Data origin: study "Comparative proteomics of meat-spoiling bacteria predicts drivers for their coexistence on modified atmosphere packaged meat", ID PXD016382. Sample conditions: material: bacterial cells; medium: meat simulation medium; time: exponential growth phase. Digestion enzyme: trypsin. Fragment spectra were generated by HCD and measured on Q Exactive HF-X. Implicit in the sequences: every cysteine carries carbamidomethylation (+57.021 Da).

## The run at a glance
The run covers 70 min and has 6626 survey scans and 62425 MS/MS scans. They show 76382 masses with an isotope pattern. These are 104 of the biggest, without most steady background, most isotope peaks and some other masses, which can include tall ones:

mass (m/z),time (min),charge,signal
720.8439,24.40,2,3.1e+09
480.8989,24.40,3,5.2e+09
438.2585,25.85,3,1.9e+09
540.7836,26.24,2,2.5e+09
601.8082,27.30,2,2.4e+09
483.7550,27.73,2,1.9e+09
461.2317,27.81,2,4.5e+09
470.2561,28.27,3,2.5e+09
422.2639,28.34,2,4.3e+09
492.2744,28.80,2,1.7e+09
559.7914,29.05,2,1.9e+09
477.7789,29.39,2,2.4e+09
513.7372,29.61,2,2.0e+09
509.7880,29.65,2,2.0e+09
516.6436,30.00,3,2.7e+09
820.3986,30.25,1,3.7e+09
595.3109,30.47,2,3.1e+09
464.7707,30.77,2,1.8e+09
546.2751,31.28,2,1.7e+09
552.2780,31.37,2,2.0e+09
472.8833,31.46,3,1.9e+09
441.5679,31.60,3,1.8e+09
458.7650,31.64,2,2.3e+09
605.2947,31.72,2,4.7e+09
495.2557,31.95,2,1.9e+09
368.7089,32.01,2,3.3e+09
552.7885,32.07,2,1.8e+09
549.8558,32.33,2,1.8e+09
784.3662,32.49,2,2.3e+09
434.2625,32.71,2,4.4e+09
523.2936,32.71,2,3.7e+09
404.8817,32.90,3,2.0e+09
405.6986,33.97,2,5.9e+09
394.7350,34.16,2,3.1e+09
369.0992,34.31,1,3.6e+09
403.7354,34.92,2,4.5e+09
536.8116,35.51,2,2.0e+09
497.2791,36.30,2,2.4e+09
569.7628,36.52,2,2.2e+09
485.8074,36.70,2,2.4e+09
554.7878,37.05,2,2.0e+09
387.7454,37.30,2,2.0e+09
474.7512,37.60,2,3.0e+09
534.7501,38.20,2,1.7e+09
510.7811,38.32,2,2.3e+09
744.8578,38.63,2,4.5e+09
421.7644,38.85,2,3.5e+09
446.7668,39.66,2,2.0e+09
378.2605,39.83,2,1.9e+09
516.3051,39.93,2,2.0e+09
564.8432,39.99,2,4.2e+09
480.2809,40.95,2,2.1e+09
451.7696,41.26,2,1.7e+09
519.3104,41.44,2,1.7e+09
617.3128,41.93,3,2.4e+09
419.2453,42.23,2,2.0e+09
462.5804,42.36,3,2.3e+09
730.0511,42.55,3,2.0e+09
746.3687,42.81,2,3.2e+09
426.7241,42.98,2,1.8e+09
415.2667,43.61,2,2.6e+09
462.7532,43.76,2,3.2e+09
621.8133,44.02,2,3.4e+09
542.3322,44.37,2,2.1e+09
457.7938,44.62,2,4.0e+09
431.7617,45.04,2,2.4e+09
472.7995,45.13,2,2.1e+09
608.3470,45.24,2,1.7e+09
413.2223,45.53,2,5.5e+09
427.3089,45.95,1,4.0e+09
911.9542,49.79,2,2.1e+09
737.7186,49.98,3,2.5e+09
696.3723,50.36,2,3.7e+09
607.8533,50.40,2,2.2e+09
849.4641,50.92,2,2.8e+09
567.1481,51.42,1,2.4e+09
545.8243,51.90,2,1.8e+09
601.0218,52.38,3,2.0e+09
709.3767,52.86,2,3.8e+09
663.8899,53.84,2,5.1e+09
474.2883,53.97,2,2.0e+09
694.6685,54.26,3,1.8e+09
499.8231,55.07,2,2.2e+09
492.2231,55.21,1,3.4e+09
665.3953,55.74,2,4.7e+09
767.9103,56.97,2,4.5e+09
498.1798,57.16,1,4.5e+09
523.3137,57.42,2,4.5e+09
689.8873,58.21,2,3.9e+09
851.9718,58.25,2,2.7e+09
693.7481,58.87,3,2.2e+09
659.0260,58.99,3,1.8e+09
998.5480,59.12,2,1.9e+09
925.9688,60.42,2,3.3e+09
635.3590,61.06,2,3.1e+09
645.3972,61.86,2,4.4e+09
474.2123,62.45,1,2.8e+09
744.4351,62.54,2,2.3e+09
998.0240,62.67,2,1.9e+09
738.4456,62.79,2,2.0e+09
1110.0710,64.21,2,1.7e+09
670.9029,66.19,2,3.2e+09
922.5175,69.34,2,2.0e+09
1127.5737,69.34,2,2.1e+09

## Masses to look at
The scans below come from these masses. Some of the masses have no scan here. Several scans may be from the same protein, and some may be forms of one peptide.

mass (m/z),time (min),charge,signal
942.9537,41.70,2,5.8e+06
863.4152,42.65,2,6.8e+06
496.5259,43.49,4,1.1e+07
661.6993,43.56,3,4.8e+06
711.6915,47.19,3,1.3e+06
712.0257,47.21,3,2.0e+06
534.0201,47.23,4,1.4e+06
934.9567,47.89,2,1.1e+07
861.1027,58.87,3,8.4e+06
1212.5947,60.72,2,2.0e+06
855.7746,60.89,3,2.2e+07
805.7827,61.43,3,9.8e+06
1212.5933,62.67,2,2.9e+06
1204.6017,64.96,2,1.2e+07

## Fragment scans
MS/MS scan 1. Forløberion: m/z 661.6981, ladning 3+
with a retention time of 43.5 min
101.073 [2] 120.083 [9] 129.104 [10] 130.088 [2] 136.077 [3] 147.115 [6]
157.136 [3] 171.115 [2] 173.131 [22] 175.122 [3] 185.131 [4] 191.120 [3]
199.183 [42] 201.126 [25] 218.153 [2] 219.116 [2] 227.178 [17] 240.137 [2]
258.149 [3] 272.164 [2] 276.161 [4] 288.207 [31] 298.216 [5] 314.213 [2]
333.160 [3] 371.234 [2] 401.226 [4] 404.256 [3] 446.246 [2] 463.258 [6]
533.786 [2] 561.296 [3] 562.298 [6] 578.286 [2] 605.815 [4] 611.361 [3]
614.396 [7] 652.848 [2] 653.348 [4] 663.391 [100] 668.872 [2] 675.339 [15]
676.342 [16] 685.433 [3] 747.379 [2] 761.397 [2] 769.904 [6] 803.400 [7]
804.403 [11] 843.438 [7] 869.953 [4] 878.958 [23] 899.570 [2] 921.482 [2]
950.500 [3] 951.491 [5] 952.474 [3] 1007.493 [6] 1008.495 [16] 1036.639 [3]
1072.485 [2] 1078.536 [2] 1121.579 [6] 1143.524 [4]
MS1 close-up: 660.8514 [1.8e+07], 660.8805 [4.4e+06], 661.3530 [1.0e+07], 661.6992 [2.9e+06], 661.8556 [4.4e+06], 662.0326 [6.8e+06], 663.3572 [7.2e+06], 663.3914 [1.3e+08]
Plausible peptides:
- LIAFSDDGQHTLAPIKEK, probability 99%
Fragment assignments:
101.073 [2] [imm. Q] 120.083 [9] [imm. F] 129.104 [10] [y_1-H2O] 130.088 [2] [y_1-NH3] 136.077 [3] [n/a] 147.115 [6] [y_1]
157.136 [3] [n/a] 171.115 [2] [n/a] 173.131 [22] [n/a] 175.122 [3] [n/a] 185.131 [4] [n/a] 191.120 [3] [n/a]
199.183 [42] [a_2] 201.126 [25] [n/a] 218.153 [2] [n/a] 219.116 [2] [n/a] 227.178 [17] [b_2] 240.137 [2] [n/a]
258.149 [3] [y_2-H2O] 272.164 [2] [n/a] 276.161 [4] [y_2] 288.207 [31] [n/a] 298.216 [5] [b_3] 314.213 [2] [n/a]
333.160 [3] [n/a] 371.234 [2] [int. IKE] 401.226 [4] [n/a] 404.256 [3] [y_3] 446.246 [2] [n/a] 463.258 [6] [n/a]
533.786 [2] [n/a] 561.296 [3] [n/a] 562.298 [6] [n/a] 578.286 [2] [n/a] 605.815 [4] [n/a] 611.361 [3] [y_11^2+]
614.396 [7] [y_5] 652.848 [2] [n/a] 653.348 [4] [n/a] 663.391 [100] [n/a] 668.872 [2] [y_12^2+] 675.339 [15] [n/a]
676.342 [16] [b_13-H2O^2+] 685.433 [3] [y_6] 747.379 [2] [n/a] 761.397 [2] [y_14-NH3^2+] 769.904 [6] [y_14^2+] 803.400 [7] [n/a]
804.403 [11] [n/a] 843.438 [7] [y_15^2+] 869.953 [4] [y_16-H2O^2+] 878.958 [23] [y_16^2+] 899.570 [2] [y_8] 921.482 [2] [n/a]
950.500 [3] [n/a] 951.491 [5] [n/a] 952.474 [3] [n/a] 1007.493 [6] [n/a] 1008.495 [16] [n/a] 1036.639 [3] [n/a]
1072.485 [2] [n/a] 1078.536 [2] [n/a] 1121.579 [6] [n/a] 1143.524 [4] [n/a]

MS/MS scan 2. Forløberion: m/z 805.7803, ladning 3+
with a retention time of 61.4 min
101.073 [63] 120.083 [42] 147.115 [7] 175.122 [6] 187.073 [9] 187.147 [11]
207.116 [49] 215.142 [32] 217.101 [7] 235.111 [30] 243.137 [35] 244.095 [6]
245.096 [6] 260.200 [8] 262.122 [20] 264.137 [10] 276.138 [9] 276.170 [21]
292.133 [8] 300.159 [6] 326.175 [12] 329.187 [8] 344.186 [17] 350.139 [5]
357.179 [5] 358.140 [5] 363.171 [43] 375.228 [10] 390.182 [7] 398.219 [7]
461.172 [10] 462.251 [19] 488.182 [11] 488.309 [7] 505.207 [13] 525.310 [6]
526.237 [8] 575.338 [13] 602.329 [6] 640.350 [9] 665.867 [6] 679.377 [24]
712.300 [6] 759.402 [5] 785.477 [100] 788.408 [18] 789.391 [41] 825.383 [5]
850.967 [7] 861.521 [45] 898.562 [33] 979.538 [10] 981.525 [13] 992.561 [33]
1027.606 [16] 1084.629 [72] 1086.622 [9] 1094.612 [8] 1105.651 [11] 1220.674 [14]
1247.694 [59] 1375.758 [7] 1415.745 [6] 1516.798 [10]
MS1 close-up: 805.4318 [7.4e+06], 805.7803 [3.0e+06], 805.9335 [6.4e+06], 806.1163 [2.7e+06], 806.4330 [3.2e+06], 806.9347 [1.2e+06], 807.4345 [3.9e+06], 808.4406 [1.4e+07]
Plausible peptides:
- LETLGSLAITSSFINNIEINHK at M+1, probability 99%
Fragment assignments:
101.073 [63] [n/a] 120.083 [42] [imm. F] 147.115 [7] [y_1] 175.122 [6] [n/a] 187.073 [9] [n/a] 187.147 [11] [n/a]
207.116 [49] [n/a] 215.142 [32] [a_2] 217.101 [7] [n/a] 235.111 [30] [n/a] 243.137 [35] [b_2] 244.095 [6] [n/a]
245.096 [6] [n/a] 260.200 [8] [n/a] 262.122 [20] [n/a] 264.137 [10] [n/a] 276.138 [9] [n/a] 276.170 [21] [n/a]
292.133 [8] [n/a] 300.159 [6] [n/a] 326.175 [12] [b_3-H2O] 329.187 [8] [n/a] 344.186 [17] [b_3] 350.139 [5] [n/a]
357.179 [5] [n/a] 358.140 [5] [n/a] 363.171 [43] [n/a] 375.228 [10] [n/a] 390.182 [7] [n/a] 398.219 [7] [y_3]
461.172 [10] [n/a] 462.251 [19] [n/a] 488.182 [11] [n/a] 488.309 [7] [n/a] 505.207 [13] [n/a] 525.310 [6] [n/a]
526.237 [8] [n/a] 575.338 [13] [n/a] 602.329 [6] [n/a] 640.350 [9] [y_5] 665.867 [6] [n/a] 679.377 [24] [n/a]
712.300 [6] [n/a] 759.402 [5] [n/a] 785.477 [100] [n/a] 788.408 [18] [n/a] 789.391 [41] [n/a] 825.383 [5] [n/a]
850.967 [7] [y_15^2+] 861.521 [45] [n/a] 898.562 [33] [n/a] 979.538 [10] [y_18^2+] 981.525 [13] [y_8] 992.561 [33] [n/a]
1027.606 [16] [n/a] 1084.629 [72] [n/a] 1086.622 [9] [b_11] 1094.612 [8] [y_9] 1105.651 [11] [n/a] 1220.674 [14] [n/a]
1247.694 [59] [n/a] 1375.758 [7] [n/a] 1415.745 [6] [y_12] 1516.798 [10] [y_13]

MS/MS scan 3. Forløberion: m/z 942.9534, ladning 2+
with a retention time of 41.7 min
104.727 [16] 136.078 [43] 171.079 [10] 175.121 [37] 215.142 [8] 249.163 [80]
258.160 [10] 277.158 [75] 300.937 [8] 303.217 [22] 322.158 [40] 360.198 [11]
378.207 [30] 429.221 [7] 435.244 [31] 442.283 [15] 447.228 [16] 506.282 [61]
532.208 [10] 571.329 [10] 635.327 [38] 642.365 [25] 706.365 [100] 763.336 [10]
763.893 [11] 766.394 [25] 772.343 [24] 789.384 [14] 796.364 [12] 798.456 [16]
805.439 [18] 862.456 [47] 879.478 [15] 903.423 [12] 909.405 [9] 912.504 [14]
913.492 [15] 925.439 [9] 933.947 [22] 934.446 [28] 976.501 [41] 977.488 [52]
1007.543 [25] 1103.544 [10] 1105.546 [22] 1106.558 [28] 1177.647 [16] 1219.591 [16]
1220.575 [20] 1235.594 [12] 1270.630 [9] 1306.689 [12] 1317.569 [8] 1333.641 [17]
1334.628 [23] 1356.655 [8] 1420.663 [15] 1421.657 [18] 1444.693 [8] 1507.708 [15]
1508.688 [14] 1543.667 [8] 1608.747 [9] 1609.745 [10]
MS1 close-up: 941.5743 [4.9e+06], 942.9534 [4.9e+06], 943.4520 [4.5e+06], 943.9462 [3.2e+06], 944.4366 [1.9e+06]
Plausible peptides:
- YLTSSNNENGVAEAIM(+15.99)R, probability 99%
Fragment assignments:
104.727 [16] [n/a] 136.078 [43] [imm. Y] 171.079 [10] [n/a] 175.121 [37] [y_1] 215.142 [8] [int. LT] 249.163 [80] [a_2]
258.160 [10] [y_2-CH4SO] 277.158 [75] [b_2] 300.937 [8] [n/a] 303.217 [22] [n/a] 322.158 [40] [y_2] 360.198 [11] [b_3-H2O]
378.207 [30] [b_3] 429.221 [7] [n/a] 435.244 [31] [y_3] 442.283 [15] [y_4-CH4SO] 447.228 [16] [b_4-H2O] 506.282 [61] [y_4]
532.208 [10] [n/a] 571.329 [10] [y_5-CH4SO] 635.327 [38] [y_5] 642.365 [25] [y_6-CH4SO] 706.365 [100] [y_6] 763.336 [10] [b_7-NH3]
763.893 [11] [n/a] 766.394 [25] [n/a] 772.343 [24] [n/a] 789.384 [14] [n/a] 796.364 [12] [y_15-NH3^2+] 798.456 [16] [y_8-CH4SO]
805.439 [18] [y_7] 862.456 [47] [y_8] 879.478 [15] [n/a] 903.423 [12] [n/a] 909.405 [9] [b_8] 912.504 [14] [y_9-CH4SO]
913.492 [15] [n/a] 925.439 [9] [n/a] 933.947 [22] [parent-H2O^2+] 934.446 [28] [parent-NH3^2+] 976.501 [41] [y_9] 977.488 [52] [n/a]
1007.543 [25] [n/a] 1103.544 [10] [n/a] 1105.546 [22] [y_10] 1106.558 [28] [y_10 isotope] 1177.647 [16] [n/a] 1219.591 [16] [y_11]
1220.575 [20] [n/a] 1235.594 [12] [n/a] 1270.630 [9] [n/a] 1306.689 [12] [n/a] 1317.569 [8] [n/a] 1333.641 [17] [y_12]
1334.628 [23] [n/a] 1356.655 [8] [n/a] 1420.663 [15] [y_13] 1421.657 [18] [y_13 isotope] 1444.693 [8] [n/a] 1507.708 [15] [y_14]
1508.688 [14] [n/a] 1543.667 [8] [n/a] 1608.747 [9] [y_15] 1609.745 [10] [y_15 isotope]

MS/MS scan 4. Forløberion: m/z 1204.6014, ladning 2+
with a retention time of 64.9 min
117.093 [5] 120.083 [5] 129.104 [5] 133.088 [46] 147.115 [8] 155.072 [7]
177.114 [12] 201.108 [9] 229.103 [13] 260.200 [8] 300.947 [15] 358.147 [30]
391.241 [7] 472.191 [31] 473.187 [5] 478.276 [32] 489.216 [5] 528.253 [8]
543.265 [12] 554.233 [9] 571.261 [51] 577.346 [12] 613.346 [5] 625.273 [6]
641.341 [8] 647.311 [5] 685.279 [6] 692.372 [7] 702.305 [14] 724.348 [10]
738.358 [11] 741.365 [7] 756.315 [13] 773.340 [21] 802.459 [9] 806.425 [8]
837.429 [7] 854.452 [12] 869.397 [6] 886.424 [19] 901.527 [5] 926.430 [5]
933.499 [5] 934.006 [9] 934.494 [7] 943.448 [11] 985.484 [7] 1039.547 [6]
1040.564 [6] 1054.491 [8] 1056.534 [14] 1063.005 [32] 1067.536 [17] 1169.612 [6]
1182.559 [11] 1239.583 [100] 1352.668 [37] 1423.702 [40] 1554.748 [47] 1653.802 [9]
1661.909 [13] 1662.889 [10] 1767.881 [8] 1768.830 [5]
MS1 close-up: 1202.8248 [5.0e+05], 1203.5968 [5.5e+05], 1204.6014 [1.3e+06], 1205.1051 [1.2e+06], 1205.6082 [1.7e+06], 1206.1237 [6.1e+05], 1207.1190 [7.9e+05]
Plausible peptides:
- LGIPMENVMAIGDNFNDVSMLK, probability 99%
Fragment assignments:
117.093 [5] [n/a] 120.083 [5] [imm. F] 129.104 [5] [y_1-H2O] 133.088 [46] [n/a] 147.115 [8] [y_1] 155.072 [7] [n/a]
177.114 [12] [n/a] 201.108 [9] [int. PM-CO] 229.103 [13] [int. PM] 260.200 [8] [y_2] 300.947 [15] [n/a] 358.147 [30] [int. PME]
391.241 [7] [y_3] 472.191 [31] [int. PMEN] 473.187 [5] [n/a] 478.276 [32] [y_4] 489.216 [5] [n/a] 528.253 [8] [n/a]
543.265 [12] [n/a] 554.233 [9] [n/a] 571.261 [51] [int. PMENV] 577.346 [12] [y_5] 613.346 [5] [a_6] 625.273 [6] [n/a]
641.341 [8] [b_6] 647.311 [5] [n/a] 685.279 [6] [n/a] 692.372 [7] [y_6] 702.305 [14] [int. PMENVM] 724.348 [10] [n/a]
738.358 [11] [b_7-NH3] 741.365 [7] [n/a] 756.315 [13] [n/a] 773.340 [21] [n/a] 802.459 [9] [n/a] 806.425 [8] [y_7]
837.429 [7] [b_8-NH3] 854.452 [12] [b_8] 869.397 [6] [n/a] 886.424 [19] [n/a] 901.527 [5] [n/a] 926.430 [5] [n/a]
933.499 [5] [n/a] 934.006 [9] [n/a] 934.494 [7] [n/a] 943.448 [11] [n/a] 985.484 [7] [n/a] 1039.547 [6] [n/a]
1040.564 [6] [n/a] 1054.491 [8] [y_19-NH3^2+] 1056.534 [14] [b_10] 1063.005 [32] [y_19^2+] 1067.536 [17] [y_9] 1169.612 [6] [b_11]
1182.559 [11] [y_10] 1239.583 [100] [y_11] 1352.668 [37] [y_12] 1423.702 [40] [y_13] 1554.748 [47] [y_14] 1653.802 [9] [y_15]
1661.909 [13] [n/a] 1662.889 [10] [n/a] 1767.881 [8] [n/a] 1768.830 [5] [n/a]

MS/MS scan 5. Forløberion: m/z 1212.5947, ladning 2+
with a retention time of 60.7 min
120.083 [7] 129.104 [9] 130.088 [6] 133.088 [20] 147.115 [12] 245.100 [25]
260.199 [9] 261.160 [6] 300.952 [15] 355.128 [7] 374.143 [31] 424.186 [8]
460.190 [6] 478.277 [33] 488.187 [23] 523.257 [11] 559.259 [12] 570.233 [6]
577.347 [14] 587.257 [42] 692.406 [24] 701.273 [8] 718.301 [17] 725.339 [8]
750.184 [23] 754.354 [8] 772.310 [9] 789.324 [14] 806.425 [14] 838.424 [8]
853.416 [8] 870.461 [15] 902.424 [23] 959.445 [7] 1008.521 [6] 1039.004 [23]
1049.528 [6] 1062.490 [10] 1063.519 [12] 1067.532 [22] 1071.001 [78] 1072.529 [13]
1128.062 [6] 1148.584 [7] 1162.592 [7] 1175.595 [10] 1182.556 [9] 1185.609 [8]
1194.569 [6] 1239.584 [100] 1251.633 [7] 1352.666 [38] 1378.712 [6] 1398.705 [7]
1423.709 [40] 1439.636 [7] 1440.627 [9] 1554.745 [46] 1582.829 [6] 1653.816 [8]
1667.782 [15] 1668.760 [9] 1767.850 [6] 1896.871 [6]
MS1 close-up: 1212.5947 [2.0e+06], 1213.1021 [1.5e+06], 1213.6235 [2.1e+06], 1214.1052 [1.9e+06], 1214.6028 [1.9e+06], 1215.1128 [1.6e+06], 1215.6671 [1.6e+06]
Relative to scan 4, this peptide measures about 15.99 Da heavier. The peaks in common include scan 4's y_7, y_9, y_10, y_11, y_12, y_13, y_14 and y_15. Shifted by that mass, divided by the ion's charge: that scan's b_10 to 1072.529, b_11 to 1185.609, y_19^2+ to 1071.001.
Plausible peptides:
- LGIPM(+15.99)ENVMAIGDNFNDVSMLK, probability 90%
Fragment assignments:
120.083 [7] [imm. F] 129.104 [9] [y_1-H2O] 130.088 [6] [y_1-NH3] 133.088 [20] [n/a] 147.115 [12] [y_1] 245.100 [25] [int. PM(+15.99)]
260.199 [9] [y_2] 261.160 [6] [n/a] 300.952 [15] [n/a] 355.128 [7] [n/a] 374.143 [31] [int. PM(+15.99)E] 424.186 [8] [n/a]
460.190 [6] [n/a] 478.277 [33] [y_4] 488.187 [23] [int. PM(+15.99)EN] 523.257 [11] [n/a] 559.259 [12] [n/a] 570.233 [6] [n/a]
577.347 [14] [y_5] 587.257 [42] [int. PM(+15.99)ENV] 692.406 [24] [n/a] 701.273 [8] [n/a] 718.301 [17] [int. PM(+15.99)ENVM] 725.339 [8] [n/a]
750.184 [23] [n/a] 754.354 [8] [b_7-NH3] 772.310 [9] [n/a] 789.324 [14] [n/a] 806.425 [14] [y_7] 838.424 [8] [n/a]
853.416 [8] [b_8-NH3] 870.461 [15] [n/a] 902.424 [23] [n/a] 959.445 [7] [n/a] 1008.521 [6] [n/a] 1039.004 [23] [y_19-CH4SO^2+]
1049.528 [6] [y_9-H2O] 1062.490 [10] [y_19-NH3^2+] 1063.519 [12] [n/a] 1067.532 [22] [y_9] 1071.001 [78] [y_19^2+] 1072.529 [13] [b_10]
1128.062 [6] [n/a] 1148.584 [7] [n/a] 1162.592 [7] [n/a] 1175.595 [10] [n/a] 1182.556 [9] [y_10] 1185.609 [8] [b_11]
1194.569 [6] [n/a] 1239.584 [100] [y_11] 1251.633 [7] [n/a] 1352.666 [38] [y_12] 1378.712 [6] [n/a] 1398.705 [7] [n/a]
1423.709 [40] [y_13] 1439.636 [7] [n/a] 1440.627 [9] [n/a] 1554.745 [46] [y_14] 1582.829 [6] [n/a] 1653.816 [8] [y_15]
1667.782 [15] [n/a] 1668.760 [9] [n/a] 1767.850 [6] [y_16] 1896.871 [6] [n/a]

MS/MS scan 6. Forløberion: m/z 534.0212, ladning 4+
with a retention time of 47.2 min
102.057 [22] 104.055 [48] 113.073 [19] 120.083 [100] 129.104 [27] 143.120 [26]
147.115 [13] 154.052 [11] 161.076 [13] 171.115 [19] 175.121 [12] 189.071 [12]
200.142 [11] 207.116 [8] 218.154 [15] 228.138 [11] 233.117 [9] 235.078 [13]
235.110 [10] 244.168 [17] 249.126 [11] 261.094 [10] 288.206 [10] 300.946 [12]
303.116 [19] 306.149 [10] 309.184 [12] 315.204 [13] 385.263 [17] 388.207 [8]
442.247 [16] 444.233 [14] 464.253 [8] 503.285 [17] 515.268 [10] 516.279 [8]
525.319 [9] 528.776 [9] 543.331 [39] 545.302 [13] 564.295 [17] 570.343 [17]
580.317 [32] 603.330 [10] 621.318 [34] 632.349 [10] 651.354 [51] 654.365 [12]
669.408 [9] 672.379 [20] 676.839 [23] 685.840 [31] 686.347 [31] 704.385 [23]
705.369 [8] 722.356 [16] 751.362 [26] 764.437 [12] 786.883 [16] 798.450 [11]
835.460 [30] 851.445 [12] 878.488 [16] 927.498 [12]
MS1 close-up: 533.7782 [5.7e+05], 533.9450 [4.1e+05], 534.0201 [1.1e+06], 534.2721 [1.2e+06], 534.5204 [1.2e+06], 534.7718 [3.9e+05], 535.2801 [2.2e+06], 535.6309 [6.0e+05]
Plausible peptides:
- VAGVSFAMENAEEEVKSHAK, probability 99%
Fragment assignments:
102.057 [22] [imm. E] 104.055 [48] [imm. M] 113.073 [19] [n/a] 120.083 [100] [imm. F] 129.104 [27] [y_1-H2O] 143.120 [26] [a_2]
147.115 [13] [y_1] 154.052 [11] [n/a] 161.076 [13] [n/a] 171.115 [19] [b_2] 175.121 [12] [n/a] 189.071 [12] [n/a]
200.142 [11] [a_3] 207.116 [8] [int. SF-CO] 218.154 [15] [y_2] 228.138 [11] [b_3] 233.117 [9] [n/a] 235.078 [13] [n/a]
235.110 [10] [int. SF] 244.168 [17] [n/a] 249.126 [11] [n/a] 261.094 [10] [int. ME] 288.206 [10] [n/a] 300.946 [12] [n/a]
303.116 [19] [n/a] 306.149 [10] [int. SFA] 309.184 [12] [n/a] 315.204 [13] [int. VKS] 385.263 [17] [n/a] 388.207 [8] [n/a]
442.247 [16] [y_4] 444.233 [14] [n/a] 464.253 [8] [y_8^2+] 503.285 [17] [n/a] 515.268 [10] [n/a] 516.279 [8] [n/a]
525.319 [9] [n/a] 528.776 [9] [y_9^2+] 543.331 [39] [n/a] 545.302 [13] [n/a] 564.295 [17] [y_10^2+] 570.343 [17] [y_5]
580.317 [32] [n/a] 603.330 [10] [n/a] 621.318 [34] [y_11^2+] 632.349 [10] [b_7] 651.354 [51] [n/a] 654.365 [12] [n/a]
669.408 [9] [y_6] 672.379 [20] [n/a] 676.839 [23] [y_12-H2O^2+] 685.840 [31] [y_12^2+] 686.347 [31] [y_12^2+ isotope] 704.385 [23] [n/a]
705.369 [8] [n/a] 722.356 [16] [n/a] 751.362 [26] [y_13^2+] 764.437 [12] [n/a] 786.883 [16] [y_14^2+] 798.450 [11] [y_7]
835.460 [30] [n/a] 851.445 [12] [n/a] 878.488 [16] [n/a] 927.498 [12] [y_8]
Probably co-isolated: GMNLAYELR, charge 2, m/z 533.78; its peaks: y_1 175.121, b_2 189.071, y_2 288.206, b_3 303.116, y_4 580.317, y_5 651.354, y_6 764.437, y_7 878.488

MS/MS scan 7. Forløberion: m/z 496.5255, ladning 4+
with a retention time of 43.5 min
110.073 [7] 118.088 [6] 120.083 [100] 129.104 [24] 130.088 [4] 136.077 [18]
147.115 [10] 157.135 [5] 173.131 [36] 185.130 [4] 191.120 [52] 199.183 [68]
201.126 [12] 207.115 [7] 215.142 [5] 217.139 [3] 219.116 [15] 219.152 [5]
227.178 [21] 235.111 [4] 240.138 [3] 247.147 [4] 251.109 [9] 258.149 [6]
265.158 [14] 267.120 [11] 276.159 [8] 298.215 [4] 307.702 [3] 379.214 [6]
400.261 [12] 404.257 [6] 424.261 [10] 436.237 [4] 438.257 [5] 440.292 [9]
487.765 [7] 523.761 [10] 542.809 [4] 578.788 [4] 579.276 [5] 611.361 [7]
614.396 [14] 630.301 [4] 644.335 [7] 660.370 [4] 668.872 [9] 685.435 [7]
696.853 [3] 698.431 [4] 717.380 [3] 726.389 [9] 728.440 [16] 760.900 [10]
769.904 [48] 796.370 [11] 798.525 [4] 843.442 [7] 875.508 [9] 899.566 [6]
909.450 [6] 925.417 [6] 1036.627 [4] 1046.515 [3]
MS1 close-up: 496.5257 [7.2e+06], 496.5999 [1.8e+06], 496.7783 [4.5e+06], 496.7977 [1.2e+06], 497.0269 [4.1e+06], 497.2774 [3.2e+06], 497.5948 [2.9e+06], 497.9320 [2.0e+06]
The same neutral mass as scan 1, in a different charge state and at about the same time. Recurring here: that scan's y_3, y_5, y_6, y_8, y_11^2+, y_12^2+, y_14^2+ and y_15^2+.
Plausible peptides:
- LIAFSDDGQHTLAPIKEK, probability 99%
Fragment assignments:
110.073 [7] [imm. H] 118.088 [6] [n/a] 120.083 [100] [imm. F] 129.104 [24] [y_1-H2O] 130.088 [4] [y_1-NH3] 136.077 [18] [n/a]
147.115 [10] [y_1] 157.135 [5] [int. IA-CO] 173.131 [36] [n/a] 185.130 [4] [int. IA] 191.120 [52] [int. AF-CO] 199.183 [68] [a_2]
201.126 [12] [n/a] 207.115 [7] [int. FS-CO] 215.142 [5] [int. TL] 217.139 [3] [n/a] 219.116 [15] [int. AF] 219.152 [5] [n/a]
227.178 [21] [b_2] 235.111 [4] [int. FS] 240.138 [3] [n/a] 247.147 [4] [n/a] 251.109 [9] [n/a] 258.149 [6] [y_2-H2O]
265.158 [14] [n/a] 267.120 [11] [n/a] 276.159 [8] [y_2] 298.215 [4] [b_3] 307.702 [3] [y_5^2+] 379.214 [6] [n/a]
400.261 [12] [n/a] 404.257 [6] [y_3] 424.261 [10] [n/a] 436.237 [4] [n/a] 438.257 [5] [n/a] 440.292 [9] [n/a]
487.765 [7] [n/a] 523.761 [10] [n/a] 542.809 [4] [n/a] 578.788 [4] [n/a] 579.276 [5] [n/a] 611.361 [7] [y_11^2+]
614.396 [14] [y_5] 630.301 [4] [n/a] 644.335 [7] [n/a] 660.370 [4] [n/a] 668.872 [9] [y_12^2+] 685.435 [7] [y_6]
696.853 [3] [n/a] 698.431 [4] [n/a] 717.380 [3] [y_13-H2O^2+] 726.389 [9] [y_13^2+] 728.440 [16] [n/a] 760.900 [10] [y_14-H2O^2+]
769.904 [48] [y_14^2+] 796.370 [11] [n/a] 798.525 [4] [y_7] 843.442 [7] [y_15^2+] 875.508 [9] [n/a] 899.566 [6] [y_8]
909.450 [6] [n/a] 925.417 [6] [n/a] 1036.627 [4] [y_9] 1046.515 [3] [n/a]
Probably co-isolated: SLIQHLGTSDFNR, charge 3, m/z 496.60; its peaks: b_2 201.126, y_3 436.237, y_7 796.370, y_8 909.450, y_9 1046.515

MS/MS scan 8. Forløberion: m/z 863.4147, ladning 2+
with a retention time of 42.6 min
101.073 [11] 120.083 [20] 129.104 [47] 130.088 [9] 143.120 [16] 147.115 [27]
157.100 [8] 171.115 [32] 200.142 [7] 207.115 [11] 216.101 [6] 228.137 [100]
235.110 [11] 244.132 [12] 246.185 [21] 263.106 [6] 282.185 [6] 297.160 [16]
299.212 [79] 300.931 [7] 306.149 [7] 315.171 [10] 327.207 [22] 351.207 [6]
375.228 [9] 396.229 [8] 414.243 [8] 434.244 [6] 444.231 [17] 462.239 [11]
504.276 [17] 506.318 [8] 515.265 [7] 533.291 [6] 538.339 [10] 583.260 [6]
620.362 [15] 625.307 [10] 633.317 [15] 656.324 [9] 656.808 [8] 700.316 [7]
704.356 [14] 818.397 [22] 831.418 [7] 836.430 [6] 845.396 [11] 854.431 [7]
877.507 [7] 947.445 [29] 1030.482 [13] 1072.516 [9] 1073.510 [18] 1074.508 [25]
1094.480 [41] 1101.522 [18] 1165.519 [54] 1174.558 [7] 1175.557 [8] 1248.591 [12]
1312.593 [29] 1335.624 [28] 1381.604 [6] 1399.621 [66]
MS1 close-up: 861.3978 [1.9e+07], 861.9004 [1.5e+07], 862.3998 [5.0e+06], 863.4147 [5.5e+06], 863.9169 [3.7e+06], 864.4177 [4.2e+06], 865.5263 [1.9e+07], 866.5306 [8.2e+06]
Relative to scan 6, this peptide measures about 407.24 Da lighter. Shared peaks include that scan's b_2, b_3 and y_1. Shifted by that mass, divided by the ion's charge: that scan's y_14^2+ to 583.260 (y_10^2+ here).
Plausible peptides:
- VAGVSFAM(+15.99)ENAEEEVK, probability 99%
Fragment assignments:
101.073 [11] [n/a] 120.083 [20] [imm. F] 129.104 [47] [y_1-H2O] 130.088 [9] [y_1-NH3] 143.120 [16] [a_2] 147.115 [27] [y_1]
157.100 [8] [int. GV] 171.115 [32] [b_2] 200.142 [7] [a_3] 207.115 [11] [int. SF-CO] 216.101 [6] [n/a] 228.137 [100] [b_3]
235.110 [11] [int. SF] 244.132 [12] [int. GVS] 246.185 [21] [y_2] 263.106 [6] [n/a] 282.185 [6] [n/a] 297.160 [16] [n/a]
299.212 [79] [a_4] 300.931 [7] [n/a] 306.149 [7] [int. SFA] 315.171 [10] [int. AGVS] 327.207 [22] [b_4] 351.207 [6] [n/a]
375.228 [9] [y_3] 396.229 [8] [b_5-H2O] 414.243 [8] [b_5] 434.244 [6] [n/a] 444.231 [17] [n/a] 462.239 [11] [n/a]
504.276 [17] [y_4] 506.318 [8] [n/a] 515.265 [7] [n/a] 533.291 [6] [n/a] 538.339 [10] [n/a] 583.260 [6] [y_10^2+]
620.362 [15] [n/a] 625.307 [10] [n/a] 633.317 [15] [y_5] 656.324 [9] [n/a] 656.808 [8] [n/a] 700.316 [7] [y_12^2+]
704.356 [14] [y_6] 818.397 [22] [y_7] 831.418 [7] [parent-CH4SO^2+] 836.430 [6] [n/a] 845.396 [11] [n/a] 854.431 [7] [n/a]
877.507 [7] [n/a] 947.445 [29] [y_8] 1030.482 [13] [y_9-CH4SO] 1072.516 [9] [n/a] 1073.510 [18] [n/a] 1074.508 [25] [n/a]
1094.480 [41] [y_9] 1101.522 [18] [y_10-CH4SO] 1165.519 [54] [y_10] 1174.558 [7] [n/a] 1175.557 [8] [n/a] 1248.591 [12] [y_11-CH4SO]
1312.593 [29] [y_11] 1335.624 [28] [y_12-CH4SO] 1381.604 [6] [y_12-H2O] 1399.621 [66] [y_12]

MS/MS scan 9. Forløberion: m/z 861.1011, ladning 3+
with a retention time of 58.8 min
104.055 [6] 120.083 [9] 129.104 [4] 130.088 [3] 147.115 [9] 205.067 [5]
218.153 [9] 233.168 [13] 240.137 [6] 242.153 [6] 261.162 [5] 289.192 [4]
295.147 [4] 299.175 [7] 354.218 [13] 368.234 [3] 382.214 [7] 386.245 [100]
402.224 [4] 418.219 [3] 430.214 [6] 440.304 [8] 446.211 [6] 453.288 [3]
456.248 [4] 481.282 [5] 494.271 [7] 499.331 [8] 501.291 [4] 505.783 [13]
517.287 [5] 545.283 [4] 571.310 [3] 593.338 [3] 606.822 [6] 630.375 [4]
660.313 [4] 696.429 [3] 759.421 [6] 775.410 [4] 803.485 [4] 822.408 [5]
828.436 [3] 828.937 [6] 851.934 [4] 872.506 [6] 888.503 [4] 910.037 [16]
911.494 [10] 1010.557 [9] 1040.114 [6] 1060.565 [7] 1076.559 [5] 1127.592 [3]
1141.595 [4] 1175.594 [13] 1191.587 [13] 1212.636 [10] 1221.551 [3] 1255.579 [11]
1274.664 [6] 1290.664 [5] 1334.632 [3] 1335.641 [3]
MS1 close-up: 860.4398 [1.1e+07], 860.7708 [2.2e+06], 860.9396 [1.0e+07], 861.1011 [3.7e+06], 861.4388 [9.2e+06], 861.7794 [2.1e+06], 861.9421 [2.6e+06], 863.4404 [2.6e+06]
Plausible peptides:
- RLGIPMENVMAIGDNFNDVSM(+15.99)LK at M+1, probability 85%
Fragment assignments:
104.055 [6] [imm. M] 120.083 [9] [imm. F] 129.104 [4] [y_1-H2O] 130.088 [3] [y_1-NH3] 147.115 [9] [y_1] 205.067 [5] [n/a]
218.153 [9] [n/a] 233.168 [13] [n/a] 240.137 [6] [n/a] 242.153 [6] [int. AIG] 261.162 [5] [n/a] 289.192 [4] [n/a]
295.147 [4] [n/a] 299.175 [7] [n/a] 354.218 [13] [n/a] 368.234 [3] [n/a] 382.214 [7] [n/a] 386.245 [100] [n/a]
402.224 [4] [n/a] 418.219 [3] [n/a] 430.214 [6] [n/a] 440.304 [8] [b_4] 446.211 [6] [n/a] 453.288 [3] [n/a]
456.248 [4] [b_8^2+] 481.282 [5] [n/a] 494.271 [7] [y_4] 499.331 [8] [n/a] 501.291 [4] [n/a] 505.783 [13] [b_9^2+]
517.287 [5] [n/a] 545.283 [4] [n/a] 571.310 [3] [b_10^2+] 593.338 [3] [y_5] 606.822 [6] [b_11^2+] 630.375 [4] [n/a]
660.313 [4] [n/a] 696.429 [3] [n/a] 759.421 [6] [n/a] 775.410 [4] [n/a] 803.485 [4] [n/a] 822.408 [5] [y_7]
828.436 [3] [n/a] 828.937 [6] [n/a] 851.934 [4] [n/a] 872.506 [6] [n/a] 888.503 [4] [n/a] 910.037 [16] [n/a]
911.494 [10] [b_8] 1010.557 [9] [b_9] 1040.114 [6] [n/a] 1060.565 [7] [n/a] 1076.559 [5] [n/a] 1127.592 [3] [n/a]
1141.595 [4] [b_10] 1175.594 [13] [n/a] 1191.587 [13] [n/a] 1212.636 [10] [b_11] 1221.551 [3] [n/a] 1255.579 [11] [y_11]
1274.664 [6] [n/a] 1290.664 [5] [n/a] 1334.632 [3] [n/a] 1335.641 [3] [n/a]

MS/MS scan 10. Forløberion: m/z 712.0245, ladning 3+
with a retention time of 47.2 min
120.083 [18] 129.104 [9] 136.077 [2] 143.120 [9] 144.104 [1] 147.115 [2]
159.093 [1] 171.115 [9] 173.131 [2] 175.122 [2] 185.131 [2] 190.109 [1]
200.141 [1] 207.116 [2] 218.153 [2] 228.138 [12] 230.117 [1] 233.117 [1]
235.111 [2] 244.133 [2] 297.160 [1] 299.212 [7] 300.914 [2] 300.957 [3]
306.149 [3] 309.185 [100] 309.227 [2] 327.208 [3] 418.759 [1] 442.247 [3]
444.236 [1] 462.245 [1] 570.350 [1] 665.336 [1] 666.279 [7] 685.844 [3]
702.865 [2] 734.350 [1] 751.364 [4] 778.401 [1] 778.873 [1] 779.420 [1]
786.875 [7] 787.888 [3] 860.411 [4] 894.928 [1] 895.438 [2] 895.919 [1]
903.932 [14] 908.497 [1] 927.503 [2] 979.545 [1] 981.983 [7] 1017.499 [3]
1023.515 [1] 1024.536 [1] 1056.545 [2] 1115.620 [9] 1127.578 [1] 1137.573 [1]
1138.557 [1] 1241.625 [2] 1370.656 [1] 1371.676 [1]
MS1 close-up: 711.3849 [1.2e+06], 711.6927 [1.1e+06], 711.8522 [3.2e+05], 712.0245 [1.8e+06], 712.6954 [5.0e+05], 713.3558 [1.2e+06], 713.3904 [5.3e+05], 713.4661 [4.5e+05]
Plausible peptides:
- VAGVSFAMENAEEEVKSHAK at M+1, probability 99%
Fragment assignments:
120.083 [18] [imm. F] 129.104 [9] [y_1-H2O] 136.077 [2] [n/a] 143.120 [9] [a_2] 144.104 [1] [n/a] 147.115 [2] [y_1]
159.093 [1] [n/a] 171.115 [9] [b_2] 173.131 [2] [n/a] 175.122 [2] [n/a] 185.131 [2] [n/a] 190.109 [1] [n/a]
200.141 [1] [a_3] 207.116 [2] [n/a] 218.153 [2] [y_2] 228.138 [12] [b_3] 230.117 [1] [n/a] 233.117 [1] [n/a]
235.111 [2] [n/a] 244.133 [2] [int. GVS] 297.160 [1] [n/a] 299.212 [7] [a_4] 300.914 [2] [n/a] 300.957 [3] [n/a]
306.149 [3] [int. SFA] 309.185 [100] [n/a] 309.227 [2] [n/a] 327.208 [3] [b_4] 418.759 [1] [n/a] 442.247 [3] [y_4]
444.236 [1] [n/a] 462.245 [1] [n/a] 570.350 [1] [y_5] 665.336 [1] [n/a] 666.279 [7] [n/a] 685.844 [3] [y_12^2+]
702.865 [2] [n/a] 734.350 [1] [n/a] 751.364 [4] [y_13^2+] 778.401 [1] [n/a] 778.873 [1] [n/a] 779.420 [1] [n/a]
786.875 [7] [y_14^2+] 787.888 [3] [n/a] 860.411 [4] [y_15^2+] 894.928 [1] [y_16-H2O^2+] 895.438 [2] [y_16-H2O^2+ isotope] 895.919 [1] [n/a]
903.932 [14] [y_16^2+] 908.497 [1] [n/a] 927.503 [2] [y_8] 979.545 [1] [n/a] 981.983 [7] [y_18^2+] 1017.499 [3] [y_19^2+]
1023.515 [1] [n/a] 1024.536 [1] [n/a] 1056.545 [2] [y_9] 1115.620 [9] [n/a] 1127.578 [1] [y_10] 1137.573 [1] [n/a]
1138.557 [1] [n/a] 1241.625 [2] [y_11] 1370.656 [1] [n/a] 1371.676 [1] [n/a]

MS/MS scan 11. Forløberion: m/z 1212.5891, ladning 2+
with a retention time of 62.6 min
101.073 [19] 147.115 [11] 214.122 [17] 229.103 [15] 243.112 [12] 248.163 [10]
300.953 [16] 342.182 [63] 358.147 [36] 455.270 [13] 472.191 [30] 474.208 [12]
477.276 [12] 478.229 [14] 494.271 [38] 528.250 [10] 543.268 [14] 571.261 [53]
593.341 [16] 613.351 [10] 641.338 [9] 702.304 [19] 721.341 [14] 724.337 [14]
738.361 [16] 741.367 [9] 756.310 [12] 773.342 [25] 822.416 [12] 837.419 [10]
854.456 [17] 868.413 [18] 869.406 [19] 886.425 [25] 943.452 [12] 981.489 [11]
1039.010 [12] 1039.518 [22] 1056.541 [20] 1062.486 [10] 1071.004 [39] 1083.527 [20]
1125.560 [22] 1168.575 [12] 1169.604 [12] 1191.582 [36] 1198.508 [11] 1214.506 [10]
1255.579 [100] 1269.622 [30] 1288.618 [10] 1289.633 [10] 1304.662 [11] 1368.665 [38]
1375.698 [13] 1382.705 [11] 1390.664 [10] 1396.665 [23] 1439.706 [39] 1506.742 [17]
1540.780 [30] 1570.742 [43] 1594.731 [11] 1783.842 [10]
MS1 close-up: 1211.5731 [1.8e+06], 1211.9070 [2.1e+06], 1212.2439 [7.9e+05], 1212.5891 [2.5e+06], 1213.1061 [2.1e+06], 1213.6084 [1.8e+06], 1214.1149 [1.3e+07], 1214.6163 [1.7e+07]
Against scan 4, this peptide measures about 15.98 Da heavier. Shared peaks include that scan's b_6, b_8, b_10 and y_1. Moved by the same mass: that scan's y_7 to 822.416, y_9 to 1083.527, y_11 to 1255.579, y_12 to 1368.665, y_13 to 1439.706.
Plausible peptides:
- LGIPMENVMAIGDNFNDVSM(+15.99)LK, probability 90%
Fragment assignments:
101.073 [19] [n/a] 147.115 [11] [y_1] 214.122 [17] [n/a] 229.103 [15] [n/a] 243.112 [12] [n/a] 248.163 [10] [n/a]
300.953 [16] [n/a] 342.182 [63] [n/a] 358.147 [36] [int. PME] 455.270 [13] [n/a] 472.191 [30] [int. PMEN] 474.208 [12] [int. MENV]
477.276 [12] [n/a] 478.229 [14] [n/a] 494.271 [38] [y_4] 528.250 [10] [n/a] 543.268 [14] [n/a] 571.261 [53] [int. PMENV]
593.341 [16] [y_5] 613.351 [10] [n/a] 641.338 [9] [b_6] 702.304 [19] [int. PMENVM] 721.341 [14] [n/a] 724.337 [14] [n/a]
738.361 [16] [b_7-NH3] 741.367 [9] [n/a] 756.310 [12] [n/a] 773.342 [25] [n/a] 822.416 [12] [y_7] 837.419 [10] [b_8-NH3]
854.456 [17] [b_8] 868.413 [18] [n/a] 869.406 [19] [n/a] 886.425 [25] [n/a] 943.452 [12] [n/a] 981.489 [11] [n/a]
1039.010 [12] [y_19-CH4SO^2+] 1039.518 [22] [b_10-NH3] 1056.541 [20] [b_10] 1062.486 [10] [y_19-NH3^2+] 1071.004 [39] [y_19^2+] 1083.527 [20] [y_9]
1125.560 [22] [n/a] 1168.575 [12] [n/a] 1169.604 [12] [n/a] 1191.582 [36] [y_11-CH4SO] 1198.508 [11] [n/a] 1214.506 [10] [n/a]
1255.579 [100] [y_11] 1269.622 [30] [n/a] 1288.618 [10] [n/a] 1289.633 [10] [n/a] 1304.662 [11] [y_12-CH4SO] 1368.665 [38] [y_12]
1375.698 [13] [y_13-CH4SO] 1382.705 [11] [n/a] 1390.664 [10] [n/a] 1396.665 [23] [n/a] 1439.706 [39] [y_13] 1506.742 [17] [y_14-CH4SO]
1540.780 [30] [n/a] 1570.742 [43] [y_14] 1594.731 [11] [n/a] 1783.842 [10] [y_16]

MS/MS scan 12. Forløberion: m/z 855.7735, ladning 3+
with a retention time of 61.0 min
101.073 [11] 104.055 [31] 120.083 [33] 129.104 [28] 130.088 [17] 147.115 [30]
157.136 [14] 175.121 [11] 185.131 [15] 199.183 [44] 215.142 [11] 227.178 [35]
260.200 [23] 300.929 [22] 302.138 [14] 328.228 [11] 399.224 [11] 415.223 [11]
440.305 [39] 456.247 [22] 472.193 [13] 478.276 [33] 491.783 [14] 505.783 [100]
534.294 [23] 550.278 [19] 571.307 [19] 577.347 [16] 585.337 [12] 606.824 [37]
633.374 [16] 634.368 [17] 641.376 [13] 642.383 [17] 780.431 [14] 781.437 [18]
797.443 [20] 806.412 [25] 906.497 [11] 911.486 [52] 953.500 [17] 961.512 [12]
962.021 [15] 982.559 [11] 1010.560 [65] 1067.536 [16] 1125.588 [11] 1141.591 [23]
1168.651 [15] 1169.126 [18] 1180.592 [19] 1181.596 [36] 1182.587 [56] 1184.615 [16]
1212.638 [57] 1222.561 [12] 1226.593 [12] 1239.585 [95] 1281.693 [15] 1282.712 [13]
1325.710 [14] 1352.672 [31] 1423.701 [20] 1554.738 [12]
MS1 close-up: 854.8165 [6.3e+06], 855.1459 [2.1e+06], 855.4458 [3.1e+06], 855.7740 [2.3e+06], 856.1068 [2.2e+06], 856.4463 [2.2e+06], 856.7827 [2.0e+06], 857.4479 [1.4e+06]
Plausible peptides:
- RLGIPMENVMAIGDNFNDVSMLK at M+1, probability 99%
Fragment assignments:
101.073 [11] [n/a] 104.055 [31] [imm. M] 120.083 [33] [imm. F] 129.104 [28] [y_1-H2O] 130.088 [17] [y_1-NH3] 147.115 [30] [y_1]
157.136 [14] [int. AI-CO] 175.121 [11] [n/a] 185.131 [15] [int. AI] 199.183 [44] [n/a] 215.142 [11] [n/a] 227.178 [35] [n/a]
260.200 [23] [y_2] 300.929 [22] [n/a] 302.138 [14] [int. DVS] 328.228 [11] [n/a] 399.224 [11] [b_7^2+] 415.223 [11] [n/a]
440.305 [39] [b_4] 456.247 [22] [b_8^2+] 472.193 [13] [int. PMEN] 478.276 [33] [y_4] 491.783 [14] [n/a] 505.783 [100] [b_9^2+]
534.294 [23] [n/a] 550.278 [19] [n/a] 571.307 [19] [b_10^2+] 577.347 [16] [y_5] 585.337 [12] [n/a] 606.824 [37] [b_11^2+]
633.374 [16] [n/a] 634.368 [17] [n/a] 641.376 [13] [n/a] 642.383 [17] [n/a] 780.431 [14] [b_7-NH3] 781.437 [18] [b_7-NH3 isotope]
797.443 [20] [b_7] 806.412 [25] [y_7] 906.497 [11] [n/a] 911.486 [52] [b_8] 953.500 [17] [y_8] 961.512 [12] [n/a]
962.021 [15] [n/a] 982.559 [11] [a_9] 1010.560 [65] [b_9] 1067.536 [16] [y_9] 1125.588 [11] [n/a] 1141.591 [23] [b_10]
1168.651 [15] [n/a] 1169.126 [18] [n/a] 1180.592 [19] [n/a] 1181.596 [36] [n/a] 1182.587 [56] [n/a] 1184.615 [16] [n/a]
1212.638 [57] [b_11] 1222.561 [12] [y_11-NH3] 1226.593 [12] [n/a] 1239.585 [95] [y_11] 1281.693 [15] [n/a] 1282.712 [13] [n/a]
1325.710 [14] [b_12] 1352.672 [31] [y_12] 1423.701 [20] [y_13] 1554.738 [12] [y_14]

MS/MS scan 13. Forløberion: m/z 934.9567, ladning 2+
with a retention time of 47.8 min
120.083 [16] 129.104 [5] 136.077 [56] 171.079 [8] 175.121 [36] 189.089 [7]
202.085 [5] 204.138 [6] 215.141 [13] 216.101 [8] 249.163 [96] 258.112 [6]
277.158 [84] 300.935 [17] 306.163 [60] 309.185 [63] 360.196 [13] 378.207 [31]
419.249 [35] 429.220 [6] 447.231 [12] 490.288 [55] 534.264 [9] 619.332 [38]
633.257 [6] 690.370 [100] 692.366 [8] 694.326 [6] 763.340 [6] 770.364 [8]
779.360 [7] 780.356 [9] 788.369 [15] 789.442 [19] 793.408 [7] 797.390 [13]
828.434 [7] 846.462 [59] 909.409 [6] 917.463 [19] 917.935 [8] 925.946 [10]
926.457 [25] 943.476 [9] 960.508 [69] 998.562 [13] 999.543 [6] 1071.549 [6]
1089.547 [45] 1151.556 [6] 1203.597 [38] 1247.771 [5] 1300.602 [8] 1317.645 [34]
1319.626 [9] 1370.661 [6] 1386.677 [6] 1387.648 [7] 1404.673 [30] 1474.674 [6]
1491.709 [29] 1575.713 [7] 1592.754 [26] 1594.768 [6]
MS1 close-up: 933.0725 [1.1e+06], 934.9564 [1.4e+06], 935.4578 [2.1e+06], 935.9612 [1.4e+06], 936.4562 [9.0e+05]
Against scan 3, this peptide measures about 15.99 Da lighter. Recurring here: that scan's b_2, b_3, b_8 and y_1. Shifted by that mass: that scan's y_2 to 306.163, y_3 to 419.249, y_4 to 490.288, y_5 to 619.332, y_6 to 690.370.
Plausible peptides:
- YLTSSNNENGVAEAIMR, probability 99%
Fragment assignments:
120.083 [16] [n/a] 129.104 [5] [n/a] 136.077 [56] [imm. Y] 171.079 [8] [int. TS-H2O] 175.121 [36] [y_1] 189.089 [7] [int. TS]
202.085 [5] [int. SN] 204.138 [6] [n/a] 215.141 [13] [int. LT] 216.101 [8] [n/a] 249.163 [96] [a_2] 258.112 [6] [n/a]
277.158 [84] [b_2] 300.935 [17] [n/a] 306.163 [60] [y_2] 309.185 [63] [n/a] 360.196 [13] [b_3-H2O] 378.207 [31] [b_3]
419.249 [35] [y_3] 429.220 [6] [n/a] 447.231 [12] [b_4-H2O] 490.288 [55] [y_4] 534.264 [9] [b_5-H2O] 619.332 [38] [y_5]
633.257 [6] [n/a] 690.370 [100] [y_6] 692.366 [8] [n/a] 694.326 [6] [y_13-NH3^2+] 763.340 [6] [b_7-NH3] 770.364 [8] [n/a]
779.360 [7] [n/a] 780.356 [9] [b_7] 788.369 [15] [y_15-NH3^2+] 789.442 [19] [y_7] 793.408 [7] [n/a] 797.390 [13] [n/a]
828.434 [7] [n/a] 846.462 [59] [y_8] 909.409 [6] [b_8] 917.463 [19] [n/a] 917.935 [8] [n/a] 925.946 [10] [parent-H2O^2+]
926.457 [25] [n/a] 943.476 [9] [y_9-NH3] 960.508 [69] [y_9] 998.562 [13] [n/a] 999.543 [6] [n/a] 1071.549 [6] [y_10-H2O]
1089.547 [45] [y_10] 1151.556 [6] [n/a] 1203.597 [38] [y_11] 1247.771 [5] [n/a] 1300.602 [8] [y_12-NH3] 1317.645 [34] [y_12]
1319.626 [9] [n/a] 1370.661 [6] [n/a] 1386.677 [6] [n/a] 1387.648 [7] [y_13-NH3] 1404.673 [30] [y_13] 1474.674 [6] [y_14-NH3]
1491.709 [29] [y_14] 1575.713 [7] [n/a] 1592.754 [26] [y_15] 1594.768 [6] [n/a]

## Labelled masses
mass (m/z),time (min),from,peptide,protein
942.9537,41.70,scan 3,YLTSSNNENGVAEAIM(+15.99)R,Cof-type HAD-IIB family hydrolase (A0AAW9JQ36)
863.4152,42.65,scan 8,VAGVSFAM(+15.99)ENAEEEVK,Cof-type HAD-IIB family hydrolase (A0AAW9JQ36)
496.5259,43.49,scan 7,LIAFSDDGQHTLAPIKEK,Cof-type HAD-IIB family hydrolase (A0AAW9JQ36)
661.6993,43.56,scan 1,LIAFSDDGQHTLAPIKEK,Cof-type HAD-IIB family hydrolase (A0AAW9JQ36)
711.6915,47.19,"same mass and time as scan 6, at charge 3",VAGVSFAMENAEEEVKSHAK,Cof-type HAD-IIB family hydrolase (A0AAW9JQ36)
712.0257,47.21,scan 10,VAGVSFAMENAEEEVKSHAK at M+1,Cof-type HAD-IIB family hydrolase (A0AAW9JQ36)
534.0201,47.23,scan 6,VAGVSFAMENAEEEVKSHAK,Cof-type HAD-IIB family hydrolase (A0AAW9JQ36)
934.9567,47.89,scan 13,YLTSSNNENGVAEAIMR,Cof-type HAD-IIB family hydrolase (A0AAW9JQ36)
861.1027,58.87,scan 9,RLGIPMENVMAIGDNFNDVSM(+15.99)LK at M+1,Cof-type HAD-IIB family hydrolase (A0AAW9JQ36)
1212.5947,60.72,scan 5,LGIPM(+15.99)ENVMAIGDNFNDVSMLK,Cof-type HAD-IIB family hydrolase (A0AAW9JQ36)
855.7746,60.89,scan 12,RLGIPMENVMAIGDNFNDVSMLK at M+1,Cof-type HAD-IIB family hydrolase (A0AAW9JQ36)
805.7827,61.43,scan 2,LETLGSLAITSSFINNIEINHK at M+1,Cof-type HAD-IIB family hydrolase (A0AAW9JQ36)
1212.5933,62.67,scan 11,LGIPMENVMAIGDNFNDVSM(+15.99)LK,Cof-type HAD-IIB family hydrolase (A0AAW9JQ36)
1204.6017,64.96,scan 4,LGIPMENVMAIGDNFNDVSMLK,Cof-type HAD-IIB family hydrolase (A0AAW9JQ36)

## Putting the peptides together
- Scans 1, 2, 3, 4, 5, 6, 7, 8, 9, 10, 11, 12 and 13: 7 peptides of Cof-type HAD-IIB family hydrolase (RAK27_02875, A0AAW9JQ36). These scans cover residues 171-210 and 224-283 of its 289 residues.